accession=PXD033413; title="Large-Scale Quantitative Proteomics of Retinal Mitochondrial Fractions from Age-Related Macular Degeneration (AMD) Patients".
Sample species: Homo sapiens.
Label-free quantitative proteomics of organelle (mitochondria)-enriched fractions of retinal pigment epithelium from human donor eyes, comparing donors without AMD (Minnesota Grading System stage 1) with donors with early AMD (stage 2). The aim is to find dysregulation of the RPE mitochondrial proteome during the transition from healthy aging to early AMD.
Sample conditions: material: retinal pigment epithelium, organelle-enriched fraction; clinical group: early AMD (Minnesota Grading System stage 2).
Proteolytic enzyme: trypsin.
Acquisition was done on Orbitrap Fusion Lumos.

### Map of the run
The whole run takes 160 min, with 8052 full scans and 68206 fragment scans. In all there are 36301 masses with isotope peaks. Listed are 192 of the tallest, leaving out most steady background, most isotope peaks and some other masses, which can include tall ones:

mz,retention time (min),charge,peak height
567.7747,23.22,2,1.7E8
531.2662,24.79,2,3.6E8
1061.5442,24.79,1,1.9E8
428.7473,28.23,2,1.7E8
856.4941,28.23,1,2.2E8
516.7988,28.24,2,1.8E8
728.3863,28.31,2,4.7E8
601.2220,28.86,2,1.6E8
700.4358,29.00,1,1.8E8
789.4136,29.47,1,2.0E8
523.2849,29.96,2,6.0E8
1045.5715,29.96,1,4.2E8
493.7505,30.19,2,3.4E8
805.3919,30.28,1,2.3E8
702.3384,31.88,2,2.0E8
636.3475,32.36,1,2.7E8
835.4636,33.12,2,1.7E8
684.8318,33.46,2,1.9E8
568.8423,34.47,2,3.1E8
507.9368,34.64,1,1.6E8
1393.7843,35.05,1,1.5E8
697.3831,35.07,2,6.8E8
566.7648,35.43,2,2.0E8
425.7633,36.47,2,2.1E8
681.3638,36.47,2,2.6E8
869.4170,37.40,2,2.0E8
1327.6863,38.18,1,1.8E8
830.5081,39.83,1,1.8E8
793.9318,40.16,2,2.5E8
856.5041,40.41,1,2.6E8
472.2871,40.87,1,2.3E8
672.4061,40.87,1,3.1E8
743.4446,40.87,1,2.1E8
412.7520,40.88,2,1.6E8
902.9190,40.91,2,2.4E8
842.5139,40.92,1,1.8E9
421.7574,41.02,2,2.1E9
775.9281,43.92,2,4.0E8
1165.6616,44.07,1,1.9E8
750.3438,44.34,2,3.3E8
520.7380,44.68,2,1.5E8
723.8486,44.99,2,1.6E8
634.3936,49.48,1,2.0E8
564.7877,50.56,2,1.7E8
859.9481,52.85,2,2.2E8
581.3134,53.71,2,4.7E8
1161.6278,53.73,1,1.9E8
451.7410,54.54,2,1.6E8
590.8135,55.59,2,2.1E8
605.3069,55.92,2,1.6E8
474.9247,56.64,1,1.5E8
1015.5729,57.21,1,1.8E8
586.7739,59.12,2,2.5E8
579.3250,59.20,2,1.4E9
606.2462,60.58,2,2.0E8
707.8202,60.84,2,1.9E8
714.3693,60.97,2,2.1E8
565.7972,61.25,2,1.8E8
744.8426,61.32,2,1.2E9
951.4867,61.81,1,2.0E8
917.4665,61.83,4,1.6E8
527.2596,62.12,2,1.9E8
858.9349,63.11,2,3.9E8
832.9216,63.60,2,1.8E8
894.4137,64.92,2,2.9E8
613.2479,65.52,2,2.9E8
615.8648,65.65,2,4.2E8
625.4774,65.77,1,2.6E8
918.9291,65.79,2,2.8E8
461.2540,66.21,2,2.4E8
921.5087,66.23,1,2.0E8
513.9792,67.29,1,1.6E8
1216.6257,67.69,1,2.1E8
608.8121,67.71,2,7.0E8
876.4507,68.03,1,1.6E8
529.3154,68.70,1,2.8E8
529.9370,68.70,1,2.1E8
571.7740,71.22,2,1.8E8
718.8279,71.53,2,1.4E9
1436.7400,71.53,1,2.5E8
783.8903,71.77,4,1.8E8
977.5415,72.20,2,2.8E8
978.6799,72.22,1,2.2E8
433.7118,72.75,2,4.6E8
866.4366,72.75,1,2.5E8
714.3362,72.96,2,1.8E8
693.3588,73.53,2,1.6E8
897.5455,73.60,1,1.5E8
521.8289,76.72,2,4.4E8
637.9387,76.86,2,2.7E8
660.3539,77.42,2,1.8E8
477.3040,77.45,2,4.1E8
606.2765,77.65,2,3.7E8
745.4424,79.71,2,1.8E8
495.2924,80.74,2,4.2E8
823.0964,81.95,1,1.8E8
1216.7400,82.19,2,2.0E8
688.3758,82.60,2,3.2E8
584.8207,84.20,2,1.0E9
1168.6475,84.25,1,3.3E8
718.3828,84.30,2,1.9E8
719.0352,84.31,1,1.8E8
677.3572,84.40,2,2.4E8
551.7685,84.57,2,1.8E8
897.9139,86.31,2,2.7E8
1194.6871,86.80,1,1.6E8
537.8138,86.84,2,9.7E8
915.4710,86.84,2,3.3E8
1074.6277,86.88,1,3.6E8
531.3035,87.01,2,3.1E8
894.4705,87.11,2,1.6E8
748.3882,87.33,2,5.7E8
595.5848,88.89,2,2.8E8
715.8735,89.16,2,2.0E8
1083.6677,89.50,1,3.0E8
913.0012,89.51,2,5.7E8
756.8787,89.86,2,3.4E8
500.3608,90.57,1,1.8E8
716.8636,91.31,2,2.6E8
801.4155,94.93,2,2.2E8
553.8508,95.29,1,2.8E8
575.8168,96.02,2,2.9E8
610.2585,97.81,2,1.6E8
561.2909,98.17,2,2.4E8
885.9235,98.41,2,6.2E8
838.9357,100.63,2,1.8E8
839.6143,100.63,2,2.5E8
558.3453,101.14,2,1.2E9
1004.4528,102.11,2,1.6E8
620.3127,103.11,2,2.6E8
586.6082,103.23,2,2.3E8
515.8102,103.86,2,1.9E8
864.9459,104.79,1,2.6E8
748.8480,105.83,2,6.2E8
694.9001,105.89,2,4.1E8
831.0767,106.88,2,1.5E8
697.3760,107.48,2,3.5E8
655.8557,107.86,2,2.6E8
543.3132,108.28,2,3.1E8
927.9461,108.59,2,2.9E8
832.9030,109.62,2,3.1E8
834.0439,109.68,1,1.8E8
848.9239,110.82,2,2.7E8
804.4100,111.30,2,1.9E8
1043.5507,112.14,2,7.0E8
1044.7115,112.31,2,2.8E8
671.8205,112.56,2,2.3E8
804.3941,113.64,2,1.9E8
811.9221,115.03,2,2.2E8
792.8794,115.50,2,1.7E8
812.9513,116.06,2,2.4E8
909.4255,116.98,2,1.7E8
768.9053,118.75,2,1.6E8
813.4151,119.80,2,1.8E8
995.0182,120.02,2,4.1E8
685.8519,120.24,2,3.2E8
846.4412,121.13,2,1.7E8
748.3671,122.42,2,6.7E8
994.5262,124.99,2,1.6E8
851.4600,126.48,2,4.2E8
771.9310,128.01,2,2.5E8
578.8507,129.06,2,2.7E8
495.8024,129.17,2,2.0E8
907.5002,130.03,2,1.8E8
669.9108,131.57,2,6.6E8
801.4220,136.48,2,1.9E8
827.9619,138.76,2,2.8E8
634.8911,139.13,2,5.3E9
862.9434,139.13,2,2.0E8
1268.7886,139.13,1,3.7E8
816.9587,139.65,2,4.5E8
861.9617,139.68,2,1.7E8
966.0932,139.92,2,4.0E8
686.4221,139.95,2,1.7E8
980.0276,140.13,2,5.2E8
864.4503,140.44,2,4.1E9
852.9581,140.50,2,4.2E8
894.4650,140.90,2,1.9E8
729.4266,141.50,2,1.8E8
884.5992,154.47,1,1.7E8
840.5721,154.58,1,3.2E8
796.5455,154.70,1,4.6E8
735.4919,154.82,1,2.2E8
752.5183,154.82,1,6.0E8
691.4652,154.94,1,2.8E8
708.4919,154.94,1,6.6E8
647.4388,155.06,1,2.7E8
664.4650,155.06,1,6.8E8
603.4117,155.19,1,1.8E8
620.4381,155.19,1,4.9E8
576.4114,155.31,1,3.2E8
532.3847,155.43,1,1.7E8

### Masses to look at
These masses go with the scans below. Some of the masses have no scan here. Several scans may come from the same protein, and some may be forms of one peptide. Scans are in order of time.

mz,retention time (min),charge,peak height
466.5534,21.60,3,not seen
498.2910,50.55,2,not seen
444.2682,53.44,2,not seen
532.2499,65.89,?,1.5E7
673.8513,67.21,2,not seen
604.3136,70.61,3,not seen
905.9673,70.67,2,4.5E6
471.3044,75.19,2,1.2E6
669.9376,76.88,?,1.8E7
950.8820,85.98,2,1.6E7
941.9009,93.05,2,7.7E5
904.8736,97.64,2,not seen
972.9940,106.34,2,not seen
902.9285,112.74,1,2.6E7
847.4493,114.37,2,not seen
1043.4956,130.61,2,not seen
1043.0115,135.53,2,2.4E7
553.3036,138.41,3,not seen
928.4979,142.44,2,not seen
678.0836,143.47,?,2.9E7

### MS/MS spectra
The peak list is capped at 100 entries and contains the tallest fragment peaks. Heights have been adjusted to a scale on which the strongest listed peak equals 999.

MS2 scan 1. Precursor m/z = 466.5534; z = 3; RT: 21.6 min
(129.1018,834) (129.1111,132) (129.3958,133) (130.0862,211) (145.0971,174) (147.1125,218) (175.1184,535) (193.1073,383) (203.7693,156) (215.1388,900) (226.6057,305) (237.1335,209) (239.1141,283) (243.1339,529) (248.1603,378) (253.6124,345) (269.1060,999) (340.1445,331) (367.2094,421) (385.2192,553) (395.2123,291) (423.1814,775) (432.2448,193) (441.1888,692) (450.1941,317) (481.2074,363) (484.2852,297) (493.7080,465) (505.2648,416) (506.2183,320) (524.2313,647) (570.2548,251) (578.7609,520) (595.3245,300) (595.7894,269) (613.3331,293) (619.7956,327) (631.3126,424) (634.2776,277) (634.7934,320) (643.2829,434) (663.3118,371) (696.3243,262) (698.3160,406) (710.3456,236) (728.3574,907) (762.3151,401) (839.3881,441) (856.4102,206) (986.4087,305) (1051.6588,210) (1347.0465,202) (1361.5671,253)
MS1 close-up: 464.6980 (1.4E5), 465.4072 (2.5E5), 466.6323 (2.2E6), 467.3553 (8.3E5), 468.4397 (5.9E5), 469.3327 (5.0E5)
Putative peptide: HMATTQDEVHTK [high, 99%]
Annotated peaks:
- y1 +K, 147.1125
- y2 +T, 248.1603
- y3 +H, 385.2192
- y4 +V, 484.2852
- y5 +E, 613.3331
- y6 +D, 728.3574
- y7 +Q, 856.4102
- b2 +HM, 269.1060
- b3 +A, 340.1445
- b4 +T, 441.1888
- y1-H2O, 129.1018
- y1-NH3, 130.0862
- y3-H2O, 367.2094
- y5-H2O, 595.3245
- y6-H2O, 710.3456
- y7-NH3, 839.3881
- b4-H2O, 423.1814
- b5-H2O, 524.2313

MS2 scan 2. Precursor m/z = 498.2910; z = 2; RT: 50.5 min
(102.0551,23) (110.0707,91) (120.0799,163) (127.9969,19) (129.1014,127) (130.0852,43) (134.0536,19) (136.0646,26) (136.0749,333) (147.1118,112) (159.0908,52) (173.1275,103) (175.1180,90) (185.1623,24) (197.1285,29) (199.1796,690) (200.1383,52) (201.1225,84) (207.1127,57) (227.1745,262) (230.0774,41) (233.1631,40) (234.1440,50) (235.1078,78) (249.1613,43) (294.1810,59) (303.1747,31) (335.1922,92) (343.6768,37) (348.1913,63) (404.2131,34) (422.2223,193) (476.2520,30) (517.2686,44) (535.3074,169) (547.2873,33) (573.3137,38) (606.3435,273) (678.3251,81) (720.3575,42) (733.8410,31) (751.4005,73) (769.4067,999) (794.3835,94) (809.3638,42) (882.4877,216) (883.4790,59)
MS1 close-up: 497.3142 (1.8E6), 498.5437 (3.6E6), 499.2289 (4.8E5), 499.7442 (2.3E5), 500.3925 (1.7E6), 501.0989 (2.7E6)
Putative peptide: ILYALSTSK [high, 99%]
Annotated peaks:
- y1 +K, 147.1118
- y2 +S, 234.1440
- y3 +T, 335.1922
- y4 +S, 422.2223
- y5 +L, 535.3074
- y6 +A, 606.3435
- y7 +Y, 769.4067
- y8 +L, 882.4877
- b2 +IL, 227.1745
- y1-H2O, 129.1014
- y1-NH3, 130.0852
- y4-H2O, 404.2131
- y7-H2O, 751.4005
- a2, 199.1796
- internal LS-CO, 173.1275
- internal LS, 201.1225
- internal YA-CO, 207.1127
- internal YA, 235.1078
- internal LYA, 348.1913
- imm. Y, 136.0749

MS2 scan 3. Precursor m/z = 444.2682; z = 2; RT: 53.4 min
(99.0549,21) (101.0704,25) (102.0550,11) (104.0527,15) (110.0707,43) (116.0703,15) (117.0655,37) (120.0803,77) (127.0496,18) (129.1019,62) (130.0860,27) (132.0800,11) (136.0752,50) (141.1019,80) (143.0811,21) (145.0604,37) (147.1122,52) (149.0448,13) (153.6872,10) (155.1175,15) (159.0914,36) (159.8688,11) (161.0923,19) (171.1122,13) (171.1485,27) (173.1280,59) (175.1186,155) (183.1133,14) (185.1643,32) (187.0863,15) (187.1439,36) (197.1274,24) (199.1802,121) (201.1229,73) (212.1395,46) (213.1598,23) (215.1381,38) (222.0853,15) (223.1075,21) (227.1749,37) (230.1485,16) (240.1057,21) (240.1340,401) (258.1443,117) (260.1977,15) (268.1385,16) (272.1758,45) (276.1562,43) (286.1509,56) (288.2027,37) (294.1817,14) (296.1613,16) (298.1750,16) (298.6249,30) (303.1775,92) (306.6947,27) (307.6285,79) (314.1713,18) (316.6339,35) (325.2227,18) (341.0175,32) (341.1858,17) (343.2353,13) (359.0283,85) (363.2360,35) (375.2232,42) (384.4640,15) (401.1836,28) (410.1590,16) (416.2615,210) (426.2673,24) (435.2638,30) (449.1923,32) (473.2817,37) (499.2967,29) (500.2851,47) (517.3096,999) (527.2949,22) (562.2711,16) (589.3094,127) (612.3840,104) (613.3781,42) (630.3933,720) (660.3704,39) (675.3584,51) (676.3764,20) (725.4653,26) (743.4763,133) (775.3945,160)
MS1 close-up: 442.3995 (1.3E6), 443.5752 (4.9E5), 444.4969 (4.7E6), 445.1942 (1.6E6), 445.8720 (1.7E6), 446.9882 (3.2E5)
Putative peptide: GSLLTLQR [high, 99%]
Annotated peaks:
- y1 +R, 175.1186
- y2 +Q, 303.1775
- y3 +L, 416.2615
- y4 +T, 517.3096
- y5 +L, 630.3933
- y6 +L, 743.4763
- b2 +GS, 145.0604
- b3 +L, 258.1443
- y2-NH3, 286.1509
- y4-H2O, 499.2967
- y4-NH3, 500.2851
- y5-H2O, 612.3840
- y5-H2O²⁺, 306.6947
- y6-H2O, 725.4653
- y6-H2O²⁺, 363.2360
- b2-H2O, 127.0496
- b3-H2O, 240.1340
- a2, 117.0655
- a3, 230.1485
- precursor-H2O²⁺, 435.2638
- internal SL-CO, 173.1280
- internal SL-H2O, 183.1133
- internal LT-CO, 187.1439
- internal LT-H2O, 197.1274
- internal LL-CO, 199.1802
- internal SL, 201.1229
- internal LT, 215.1381
- internal LL, 227.1749
- imm. Q, 101.0704

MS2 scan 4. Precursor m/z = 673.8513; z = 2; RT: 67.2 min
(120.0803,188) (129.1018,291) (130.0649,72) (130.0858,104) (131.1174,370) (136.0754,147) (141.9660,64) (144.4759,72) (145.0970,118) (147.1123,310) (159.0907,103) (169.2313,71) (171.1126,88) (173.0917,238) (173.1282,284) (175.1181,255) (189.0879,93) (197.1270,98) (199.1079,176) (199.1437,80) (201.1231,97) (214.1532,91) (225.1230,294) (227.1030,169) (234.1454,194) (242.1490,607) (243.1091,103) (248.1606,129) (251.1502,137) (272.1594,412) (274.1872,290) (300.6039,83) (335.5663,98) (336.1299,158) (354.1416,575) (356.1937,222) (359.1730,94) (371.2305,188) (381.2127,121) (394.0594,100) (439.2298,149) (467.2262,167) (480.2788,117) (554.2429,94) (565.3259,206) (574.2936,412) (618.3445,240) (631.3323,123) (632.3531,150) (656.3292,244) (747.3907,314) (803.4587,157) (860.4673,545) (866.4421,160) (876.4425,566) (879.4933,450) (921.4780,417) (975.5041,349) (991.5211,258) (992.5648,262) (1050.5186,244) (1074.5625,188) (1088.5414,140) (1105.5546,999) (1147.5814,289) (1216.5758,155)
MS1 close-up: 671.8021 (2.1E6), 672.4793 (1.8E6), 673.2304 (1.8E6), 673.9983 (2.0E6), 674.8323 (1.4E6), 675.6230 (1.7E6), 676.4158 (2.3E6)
Putative peptide: LQNMLEEQLTK [high, 99%]
Annotated peaks:
- y1 +K, 147.1123
- y2 +T, 248.1606
- y5 +EQL, 618.3445
- y6 +E, 747.3907
- y7 +L, 860.4673
- y8 +M, 991.5211
- y9 +N, 1105.5546
- b2 +LQ, 242.1490
- b3 +N, 356.1937
- y1-H2O, 129.1018
- y1-NH3, 130.0858
- y9-NH3, 1088.5414
- y10-NH3, 1216.5758
- b2-NH3, 225.1230
- a2, 214.1532
- internal NML, 359.1730
Probably mixed in: SEHISLAQVFSK [z=2] - y2 234.1454, b3 354.1416, y3 381.2127, b4 467.2262, y4 480.2788, y8 879.4933

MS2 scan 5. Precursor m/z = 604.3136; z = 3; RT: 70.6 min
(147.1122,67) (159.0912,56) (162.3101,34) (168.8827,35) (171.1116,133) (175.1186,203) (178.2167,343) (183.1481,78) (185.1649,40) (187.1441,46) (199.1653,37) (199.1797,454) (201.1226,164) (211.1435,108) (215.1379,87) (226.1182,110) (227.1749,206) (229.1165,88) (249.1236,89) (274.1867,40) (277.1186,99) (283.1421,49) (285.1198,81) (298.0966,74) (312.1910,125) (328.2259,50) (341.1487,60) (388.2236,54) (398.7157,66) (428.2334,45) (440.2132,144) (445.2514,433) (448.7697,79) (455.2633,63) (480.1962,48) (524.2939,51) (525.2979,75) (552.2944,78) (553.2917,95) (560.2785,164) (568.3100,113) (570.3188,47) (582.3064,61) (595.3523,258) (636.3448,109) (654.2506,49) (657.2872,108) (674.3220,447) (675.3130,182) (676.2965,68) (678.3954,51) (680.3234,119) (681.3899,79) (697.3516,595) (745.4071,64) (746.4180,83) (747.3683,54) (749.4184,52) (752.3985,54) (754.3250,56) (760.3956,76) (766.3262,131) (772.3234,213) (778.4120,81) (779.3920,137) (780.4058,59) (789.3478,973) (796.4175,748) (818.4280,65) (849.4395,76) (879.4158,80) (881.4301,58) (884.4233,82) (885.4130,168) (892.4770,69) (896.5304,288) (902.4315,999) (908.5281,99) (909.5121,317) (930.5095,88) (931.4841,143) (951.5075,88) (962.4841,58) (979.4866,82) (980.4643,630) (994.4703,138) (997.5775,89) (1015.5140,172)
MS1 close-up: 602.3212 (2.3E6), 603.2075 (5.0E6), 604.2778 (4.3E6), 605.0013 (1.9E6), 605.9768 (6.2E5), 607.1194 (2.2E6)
Putative peptide: DLKPENVLLDNDGNVR [high, 99%]
Annotated peaks:
- y1 +R, 175.1186
- y2 +V, 274.1867
- y4 +GN, 445.2514
- y5 +D, 560.2785
- y6 +N, 674.3220
- y7 +D, 789.3478
- y8 +L, 902.4315
- y9 +L, 1015.5140
- b2 +DL, 229.1165
- b6, 697.3516
- b7 +V, 796.4175
- b7²⁺, 398.7157
- b8 +L, 909.5121
- y7-NH3, 772.3234
- y8-H2O, 884.4233
- y8-NH3, 885.4130
- b6-NH3, 680.3234
- b7-H2O, 778.4120
- b7-NH3, 779.3920
- b8-NH3, 892.4770
- a2, 201.1226
- internal LL-CO, 199.1797
- internal LL, 227.1749
- internal PENV, 440.2132

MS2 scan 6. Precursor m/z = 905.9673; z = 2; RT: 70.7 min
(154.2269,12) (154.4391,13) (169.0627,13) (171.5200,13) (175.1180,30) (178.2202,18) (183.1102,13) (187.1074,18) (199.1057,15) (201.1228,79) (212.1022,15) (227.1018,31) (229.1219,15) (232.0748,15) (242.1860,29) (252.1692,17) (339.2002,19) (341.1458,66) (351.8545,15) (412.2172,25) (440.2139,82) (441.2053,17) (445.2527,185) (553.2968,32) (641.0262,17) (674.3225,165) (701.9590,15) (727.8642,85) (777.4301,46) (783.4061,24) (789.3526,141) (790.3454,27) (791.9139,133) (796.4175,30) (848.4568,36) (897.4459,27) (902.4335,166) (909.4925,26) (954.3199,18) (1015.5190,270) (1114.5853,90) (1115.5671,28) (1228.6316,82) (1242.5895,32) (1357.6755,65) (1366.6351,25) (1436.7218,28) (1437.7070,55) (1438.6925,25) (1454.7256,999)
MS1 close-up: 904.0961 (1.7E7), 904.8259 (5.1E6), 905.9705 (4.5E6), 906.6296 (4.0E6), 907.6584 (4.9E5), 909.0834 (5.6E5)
Same neutral mass as scan 5, at another charge and at about the same time. The peaks in common include scan 5's b2, b7, y1, y4, y6, y7, y8 and y9.
Putative peptide: DLKPENVLLDNDGNVR [high, 99%]
Annotated peaks:
- y1 +R, 175.1180
- y4 +GNV, 445.2527
- y6 +ND, 674.3225
- y7 +D, 789.3526
- y8 +L, 902.4335
- y9 +L, 1015.5190
- y10 +V, 1114.5853
- y11 +N, 1228.6316
- y12 +E, 1357.6755
- y13 +P, 1454.7256
- y13²⁺, 727.8642
- y14²⁺ +K, 791.9139
- y15²⁺ +L, 848.4568
- b2 +DL, 229.1219
- b7, 796.4175
- y13-H2O, 1436.7218
- y13-NH3, 1437.7070
- y14-NH3²⁺, 783.4061
- b3-H2O, 339.2002
- a2, 201.1228
- internal PE, 227.1018
- internal LK, 242.1860
- internal PEN, 341.1458
- internal PENV, 440.2139
- internal PENVL, 553.2968

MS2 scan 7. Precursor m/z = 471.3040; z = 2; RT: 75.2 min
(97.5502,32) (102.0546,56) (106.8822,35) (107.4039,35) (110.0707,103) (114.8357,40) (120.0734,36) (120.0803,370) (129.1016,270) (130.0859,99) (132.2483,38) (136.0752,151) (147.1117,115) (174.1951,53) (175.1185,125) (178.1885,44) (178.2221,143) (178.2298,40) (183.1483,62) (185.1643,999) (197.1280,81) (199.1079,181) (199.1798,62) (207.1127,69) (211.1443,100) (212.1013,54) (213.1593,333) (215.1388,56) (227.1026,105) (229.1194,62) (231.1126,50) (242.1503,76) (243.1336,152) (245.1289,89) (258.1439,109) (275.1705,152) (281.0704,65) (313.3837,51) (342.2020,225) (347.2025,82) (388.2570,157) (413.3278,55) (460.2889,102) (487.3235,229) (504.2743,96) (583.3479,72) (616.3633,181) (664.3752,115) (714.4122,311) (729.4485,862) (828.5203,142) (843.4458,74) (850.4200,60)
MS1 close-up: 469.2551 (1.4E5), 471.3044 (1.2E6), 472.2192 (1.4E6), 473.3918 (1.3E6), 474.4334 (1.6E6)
Putative peptide: LVLEVLQK [high, 99%]
Annotated peaks:
- y1 +K, 147.1117
- y2 +Q, 275.1705
- y3 +L, 388.2570
- y4 +V, 487.3235
- y5 +E, 616.3633
- y6 +L, 729.4485
- y7 +V, 828.5203
- b2 +LV, 213.1593
- y1-H2O, 129.1016
- y1-NH3, 130.0859
- y2-NH3, 258.1439
- a2, 185.1643
- internal LE-CO, 215.1388
- internal EV, 229.1194
- internal LQ, 242.1503
- internal LE, 243.1336
- internal VLE, 342.2020
- imm. E, 102.0546

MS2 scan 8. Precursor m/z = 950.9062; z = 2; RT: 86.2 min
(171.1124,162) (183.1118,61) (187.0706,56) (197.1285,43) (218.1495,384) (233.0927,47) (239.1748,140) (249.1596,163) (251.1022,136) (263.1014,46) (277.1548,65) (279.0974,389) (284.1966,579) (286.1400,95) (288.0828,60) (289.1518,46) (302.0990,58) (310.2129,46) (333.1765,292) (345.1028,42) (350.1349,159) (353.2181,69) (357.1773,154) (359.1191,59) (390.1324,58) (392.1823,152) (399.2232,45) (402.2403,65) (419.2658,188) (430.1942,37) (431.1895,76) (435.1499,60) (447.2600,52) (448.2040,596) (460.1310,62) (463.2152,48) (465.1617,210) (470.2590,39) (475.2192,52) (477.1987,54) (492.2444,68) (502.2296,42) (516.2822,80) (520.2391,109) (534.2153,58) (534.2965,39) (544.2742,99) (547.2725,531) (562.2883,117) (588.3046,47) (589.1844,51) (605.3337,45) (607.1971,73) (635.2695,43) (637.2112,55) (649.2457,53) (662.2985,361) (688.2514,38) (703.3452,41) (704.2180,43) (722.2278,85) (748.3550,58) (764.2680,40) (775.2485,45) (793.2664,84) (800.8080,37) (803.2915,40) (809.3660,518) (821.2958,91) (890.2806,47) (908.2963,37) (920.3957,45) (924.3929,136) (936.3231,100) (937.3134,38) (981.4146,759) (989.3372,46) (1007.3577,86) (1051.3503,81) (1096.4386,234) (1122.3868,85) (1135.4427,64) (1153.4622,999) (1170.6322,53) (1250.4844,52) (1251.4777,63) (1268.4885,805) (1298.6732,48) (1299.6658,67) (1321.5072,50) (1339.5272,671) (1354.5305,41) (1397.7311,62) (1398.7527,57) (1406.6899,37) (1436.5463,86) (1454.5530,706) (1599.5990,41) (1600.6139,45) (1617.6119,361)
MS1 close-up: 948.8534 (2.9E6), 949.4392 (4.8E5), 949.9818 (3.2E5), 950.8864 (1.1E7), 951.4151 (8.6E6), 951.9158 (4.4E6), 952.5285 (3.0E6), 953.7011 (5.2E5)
Putative peptide: LGIYDADGDGDFDVDDAK [high, 99%]
Annotated peaks:
- y2 +AK, 218.1495
- y3 +D, 333.1765
- y4 +D, 448.2040
- y5 +V, 547.2725
- y6 +D, 662.2985
- y7 +F, 809.3660
- y8 +D, 924.3929
- y9 +G, 981.4146
- y10 +D, 1096.4386
- y11 +G, 1153.4622
- y12 +D, 1268.4885
- y13 +A, 1339.5272
- y14 +D, 1454.5530
- y15 +Y, 1617.6119
- b2 +LG, 171.1124
- b3 +I, 284.1966
- b4 +Y, 447.2600
- b5 +D, 562.2883
- b7 +AD, 748.3550
- b9 +GD, 920.3957
- b13, 1354.5305
- y4-H2O, 430.1942
- y11-H2O, 1135.4427
- y12-H2O, 1250.4844
- y13-H2O, 1321.5072
- y14-H2O, 1436.5463
- y15-H2O, 1599.5990
- b5-H2O, 544.2742
- a4, 419.2658
- internal DA, 187.0706
- internal IY-CO, 249.1596
- internal YD-CO, 251.1022
- internal DF, 263.1014
- internal IY, 277.1548
- internal YD, 279.0974
- internal DGD, 288.0828
- internal DAD, 302.0990
- internal DGDG, 345.1028
- internal YDA, 350.1349
- internal DADG, 359.1191
- internal IYD, 392.1823
- internal DGDF, 435.1499
- internal IYDA, 463.2152
- internal YDAD, 465.1617
- internal DFDV, 477.1987
- y12-H2O isotope, 1251.4777
- y15-H2O isotope, 1600.6139

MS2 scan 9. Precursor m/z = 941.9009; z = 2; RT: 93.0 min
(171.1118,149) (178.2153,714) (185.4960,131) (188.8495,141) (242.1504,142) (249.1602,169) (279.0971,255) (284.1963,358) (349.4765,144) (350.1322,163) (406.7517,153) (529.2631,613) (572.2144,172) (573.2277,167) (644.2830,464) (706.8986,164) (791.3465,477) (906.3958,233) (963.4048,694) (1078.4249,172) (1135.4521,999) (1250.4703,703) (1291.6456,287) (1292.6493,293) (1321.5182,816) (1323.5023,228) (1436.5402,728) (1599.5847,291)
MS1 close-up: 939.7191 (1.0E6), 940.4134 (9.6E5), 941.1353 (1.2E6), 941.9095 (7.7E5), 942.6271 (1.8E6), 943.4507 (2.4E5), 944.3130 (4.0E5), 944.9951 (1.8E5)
Putative peptide: LGIYDADGDGDFDVD(-h2o)DAK [low, 50%]; LGIYDADGDGDFDVDD(-h2o)AK [very low, 35%]
These differ only in where the modification sits.
Annotated peaks (first sequence):
- y5, 529.2631
- y6 +D, 644.2830
- y7 +F, 791.3465
- y8 +D, 906.3958
- y9 +G, 963.4048
- y10 +D, 1078.4249
- y11 +G, 1135.4521
- y12 +D, 1250.4703
- y13 +A, 1321.5182
- y14 +D, 1436.5402
- y15 +Y, 1599.5847
- b2 +LG, 171.1118
- b3 +I, 284.1963
- internal YD, 279.0971
- internal YDA, 350.1322

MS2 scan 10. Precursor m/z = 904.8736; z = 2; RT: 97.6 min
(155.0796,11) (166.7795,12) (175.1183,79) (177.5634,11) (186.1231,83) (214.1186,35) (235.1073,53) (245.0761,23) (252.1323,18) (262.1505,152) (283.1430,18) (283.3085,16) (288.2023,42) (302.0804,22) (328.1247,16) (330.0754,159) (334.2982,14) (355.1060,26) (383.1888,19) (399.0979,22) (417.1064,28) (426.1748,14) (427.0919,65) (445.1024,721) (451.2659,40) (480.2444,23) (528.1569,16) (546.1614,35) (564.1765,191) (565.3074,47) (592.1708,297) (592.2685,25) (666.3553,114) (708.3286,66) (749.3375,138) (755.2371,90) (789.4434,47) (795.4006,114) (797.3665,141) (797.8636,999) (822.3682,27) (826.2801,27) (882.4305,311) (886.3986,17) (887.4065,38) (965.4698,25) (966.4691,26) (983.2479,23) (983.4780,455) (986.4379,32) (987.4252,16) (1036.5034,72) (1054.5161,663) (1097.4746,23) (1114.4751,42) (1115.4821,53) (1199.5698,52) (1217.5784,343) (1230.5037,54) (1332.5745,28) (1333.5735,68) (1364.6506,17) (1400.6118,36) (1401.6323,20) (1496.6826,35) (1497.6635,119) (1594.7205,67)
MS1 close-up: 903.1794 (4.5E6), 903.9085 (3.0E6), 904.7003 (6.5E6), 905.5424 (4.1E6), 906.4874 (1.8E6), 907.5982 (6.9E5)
Putative peptide: C(pyrocam)GEDFYATSETNYIR [medium, 70%]
Annotated peaks:
- y1 +R, 175.1183
- y2 +I, 288.2023
- y3 +Y, 451.2659
- y4 +N, 565.3074
- y5 +T, 666.3553
- y6 +E, 795.4006
- y7 +S, 882.4305
- y8 +T, 983.4780
- y9 +A, 1054.5161
- y10 +Y, 1217.5784
- y11 +F, 1364.6506
- b3 +C(pyrocam)GE, 330.0754
- b4 +D, 445.1024
- b5 +F, 592.1708
- b6 +Y, 755.2371
- y8-H2O, 965.4698
- y9-H2O, 1036.5034
- y10-H2O, 1199.5698
- b4-H2O, 427.0919
- a3, 302.0804
- a4, 417.1064
- a5, 564.1765
- internal YA, 235.1073
- internal ED, 245.0761
- y8-H2O isotope, 966.4691

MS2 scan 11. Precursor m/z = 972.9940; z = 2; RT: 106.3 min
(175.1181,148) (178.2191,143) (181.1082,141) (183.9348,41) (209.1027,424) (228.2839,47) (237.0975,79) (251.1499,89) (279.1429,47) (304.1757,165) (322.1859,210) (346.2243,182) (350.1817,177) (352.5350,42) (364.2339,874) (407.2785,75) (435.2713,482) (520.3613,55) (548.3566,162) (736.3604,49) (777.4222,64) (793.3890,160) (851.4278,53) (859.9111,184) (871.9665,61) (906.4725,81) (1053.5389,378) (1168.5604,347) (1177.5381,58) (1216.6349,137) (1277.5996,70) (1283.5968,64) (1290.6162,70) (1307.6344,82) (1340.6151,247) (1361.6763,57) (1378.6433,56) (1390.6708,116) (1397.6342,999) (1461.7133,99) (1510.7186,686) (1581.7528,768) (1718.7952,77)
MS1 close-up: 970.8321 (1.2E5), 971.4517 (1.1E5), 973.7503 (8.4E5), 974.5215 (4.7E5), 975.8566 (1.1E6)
Putative peptide: no peptide assigned

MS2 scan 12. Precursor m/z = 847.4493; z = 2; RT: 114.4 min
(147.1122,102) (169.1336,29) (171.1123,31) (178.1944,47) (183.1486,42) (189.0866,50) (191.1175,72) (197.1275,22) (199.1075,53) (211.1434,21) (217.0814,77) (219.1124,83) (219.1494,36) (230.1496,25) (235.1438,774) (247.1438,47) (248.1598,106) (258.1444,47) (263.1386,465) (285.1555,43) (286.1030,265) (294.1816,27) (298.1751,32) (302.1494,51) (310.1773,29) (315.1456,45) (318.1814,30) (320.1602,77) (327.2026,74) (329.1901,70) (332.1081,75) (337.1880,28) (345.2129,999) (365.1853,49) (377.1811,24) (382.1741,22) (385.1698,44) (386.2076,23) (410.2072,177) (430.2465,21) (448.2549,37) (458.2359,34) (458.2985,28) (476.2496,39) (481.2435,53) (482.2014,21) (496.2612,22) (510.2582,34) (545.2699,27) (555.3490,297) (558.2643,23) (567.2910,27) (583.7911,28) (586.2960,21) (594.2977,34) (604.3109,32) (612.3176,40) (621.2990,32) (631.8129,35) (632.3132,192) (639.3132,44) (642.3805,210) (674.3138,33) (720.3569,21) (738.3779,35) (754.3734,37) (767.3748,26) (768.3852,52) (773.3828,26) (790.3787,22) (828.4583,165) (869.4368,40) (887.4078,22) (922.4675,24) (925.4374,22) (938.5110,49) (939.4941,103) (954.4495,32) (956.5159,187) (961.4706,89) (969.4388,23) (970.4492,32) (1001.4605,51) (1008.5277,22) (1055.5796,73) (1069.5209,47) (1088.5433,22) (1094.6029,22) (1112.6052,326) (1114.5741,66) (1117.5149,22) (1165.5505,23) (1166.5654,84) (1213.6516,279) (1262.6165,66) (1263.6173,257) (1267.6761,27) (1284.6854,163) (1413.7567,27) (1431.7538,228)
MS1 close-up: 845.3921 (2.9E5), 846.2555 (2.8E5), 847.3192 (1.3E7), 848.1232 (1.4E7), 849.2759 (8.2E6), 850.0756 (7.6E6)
Putative peptide: YVFATGVQWSPIPTK [high, 99%]
Annotated peaks:
- y1 +K, 147.1122
- y2 +T, 248.1598
- y3 +P, 345.2129
- y4 +I, 458.2985
- y5 +P, 555.3490
- y6 +S, 642.3805
- y7 +W, 828.4583
- y8 +Q, 956.5159
- y9 +V, 1055.5796
- y10 +G, 1112.6052
- y11 +T, 1213.6516
- y12 +A, 1284.6854
- y13 +F, 1431.7538
- b2 +YV, 263.1386
- b3 +F, 410.2072
- b4 +A, 481.2435
- b6 +TG, 639.3132
- b7 +V, 738.3779
- y2-H2O, 230.1496
- y3-H2O, 327.2026
- y8-H2O, 938.5110
- y8-NH3, 939.4941
- y10-H2O, 1094.6029
- y12-NH3, 1267.6761
- y13-H2O, 1413.7567
- b6-H2O, 621.2990
- a2, 235.1438
- internal PT-CO, 171.1123
- internal PI-CO, 183.1486
- internal FA-CO, 191.1175
- internal PT, 199.1075
- internal PI, 211.1434
- internal FA, 219.1124
- internal VF-CO, 219.1494
- internal VF, 247.1438
- internal TGV, 258.1444
- internal GVQ, 285.1555
- internal SPI, 298.1751
- internal FAT-H2O, 302.1494
- internal QW, 315.1456
- internal VFA, 318.1814
- internal FAT, 320.1602
- internal FATG, 377.1811

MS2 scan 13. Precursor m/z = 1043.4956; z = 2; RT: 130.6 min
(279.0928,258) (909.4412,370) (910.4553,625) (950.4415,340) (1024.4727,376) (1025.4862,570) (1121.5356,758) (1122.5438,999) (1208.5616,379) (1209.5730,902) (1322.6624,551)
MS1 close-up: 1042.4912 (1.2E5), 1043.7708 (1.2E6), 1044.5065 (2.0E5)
Putative peptide: SNFDSTLISPN(deam)SVFSQWR [low, 40%]; SNFDSTLISPNSVFSQ(deam)WR [very low, 15%]
These differ only in where the modification sits.
Annotated peaks (first sequence):
- y7, 909.4412
- y8 +N(deam), 1024.4727
- y9 +P, 1121.5356
- y10 +S, 1208.5616
- y9 isotope, 1122.5438

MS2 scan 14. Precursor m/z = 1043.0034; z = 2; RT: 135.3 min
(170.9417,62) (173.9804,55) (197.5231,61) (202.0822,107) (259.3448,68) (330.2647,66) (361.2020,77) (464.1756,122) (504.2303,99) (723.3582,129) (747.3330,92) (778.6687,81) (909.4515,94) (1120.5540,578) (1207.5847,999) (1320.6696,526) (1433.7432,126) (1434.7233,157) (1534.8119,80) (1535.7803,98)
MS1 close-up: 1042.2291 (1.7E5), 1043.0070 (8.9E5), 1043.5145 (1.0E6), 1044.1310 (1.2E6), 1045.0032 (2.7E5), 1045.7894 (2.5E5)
Putative peptide: SNFDSTLISPNSVFSQWR [high, 99%]
Annotated peaks:
- y2 +WR, 361.2020
- y5 +FSQ, 723.3582
- y7 +SV, 909.4515
- y9 +PN, 1120.5540
- y10 +S, 1207.5847
- y11 +I, 1320.6696
- y12 +L, 1433.7432
- y13 +T, 1534.8119
- b2 +SN, 202.0822
- b4 +FD, 464.1756
- b7-H2O, 747.3330

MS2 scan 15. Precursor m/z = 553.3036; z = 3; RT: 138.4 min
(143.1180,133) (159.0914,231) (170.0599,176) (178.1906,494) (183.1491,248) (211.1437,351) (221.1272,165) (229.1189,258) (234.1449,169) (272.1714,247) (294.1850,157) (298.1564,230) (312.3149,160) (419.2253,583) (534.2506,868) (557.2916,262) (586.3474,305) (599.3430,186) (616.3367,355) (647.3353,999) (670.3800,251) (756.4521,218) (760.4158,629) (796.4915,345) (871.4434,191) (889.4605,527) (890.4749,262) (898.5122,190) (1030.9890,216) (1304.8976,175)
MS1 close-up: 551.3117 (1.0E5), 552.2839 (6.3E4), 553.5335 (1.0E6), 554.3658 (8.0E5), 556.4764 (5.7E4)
Putative peptide: ISDLGLAVELLDGQSK [high, 99%]
Annotated peaks:
- y2 +SK, 234.1449
- y4 +GQ, 419.2253
- y5 +D, 534.2506
- y6 +L, 647.3353
- y7 +L, 760.4158
- y8 +E, 889.4605
- b6, 599.3430
- b7 +A, 670.3800
- y8-H2O, 871.4434
- internal DL, 229.1189

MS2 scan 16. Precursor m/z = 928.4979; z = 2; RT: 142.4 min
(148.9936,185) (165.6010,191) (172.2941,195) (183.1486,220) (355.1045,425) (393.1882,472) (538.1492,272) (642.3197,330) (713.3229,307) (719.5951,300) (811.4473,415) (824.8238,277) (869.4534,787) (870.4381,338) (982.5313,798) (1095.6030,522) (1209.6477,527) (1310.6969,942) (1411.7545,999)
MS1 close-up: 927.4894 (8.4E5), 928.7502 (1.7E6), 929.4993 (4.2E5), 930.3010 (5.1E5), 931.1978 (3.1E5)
Putative peptide: unassigned

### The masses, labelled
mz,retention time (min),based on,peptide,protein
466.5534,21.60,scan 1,HMATTQDEVHTK,LY75 (or a close relative)
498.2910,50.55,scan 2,ILYALSTSK,ERAP2
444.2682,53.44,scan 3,GSLLTLQR,ASPH
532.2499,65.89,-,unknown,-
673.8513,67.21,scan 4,LQNMLEEQLTK,GRIPAP1
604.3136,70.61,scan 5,DLKPENVLLDNDGNVR,GRK1
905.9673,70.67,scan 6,DLKPENVLLDNDGNVR,GRK1
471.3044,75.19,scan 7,LVLEVLQK,ZW10
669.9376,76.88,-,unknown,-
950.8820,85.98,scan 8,LGIYDADGDGDFDVDDAK,ASPH
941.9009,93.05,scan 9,LGIYDADGDGDFDVD(-h2o)DAK (site uncertain),ASPH
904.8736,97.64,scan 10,C(pyrocam)GEDFYATSETNYIR (uncertain),"BCO1, if the peptide is right"
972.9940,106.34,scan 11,unknown,-
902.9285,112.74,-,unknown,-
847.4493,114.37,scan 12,YVFATGVQWSPIPTK,BCO1
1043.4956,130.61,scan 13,SNFDSTLISPN(deam)SVFSQWR (only a guess),"TYRP1, if the peptide is right"
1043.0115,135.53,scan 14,SNFDSTLISPNSVFSQWR,TYRP1
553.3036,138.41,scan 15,ISDLGLAVELLDGQSK,GRK1
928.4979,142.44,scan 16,unknown,-
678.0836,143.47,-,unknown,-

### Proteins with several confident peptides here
- Scans 3, 8 and 9: 2 peptides of Aspartyl/asparaginyl beta-hydroxylase (ASPH, Q12797). These scans cover residues 87-104 and 438-445 of its 758 residues.
- Scans 5, 6 and 15: 2 peptides of Rhodopsin kinase GRK1 (GRK1, Q15835). These scans cover residues 317-348 of its 563 residues.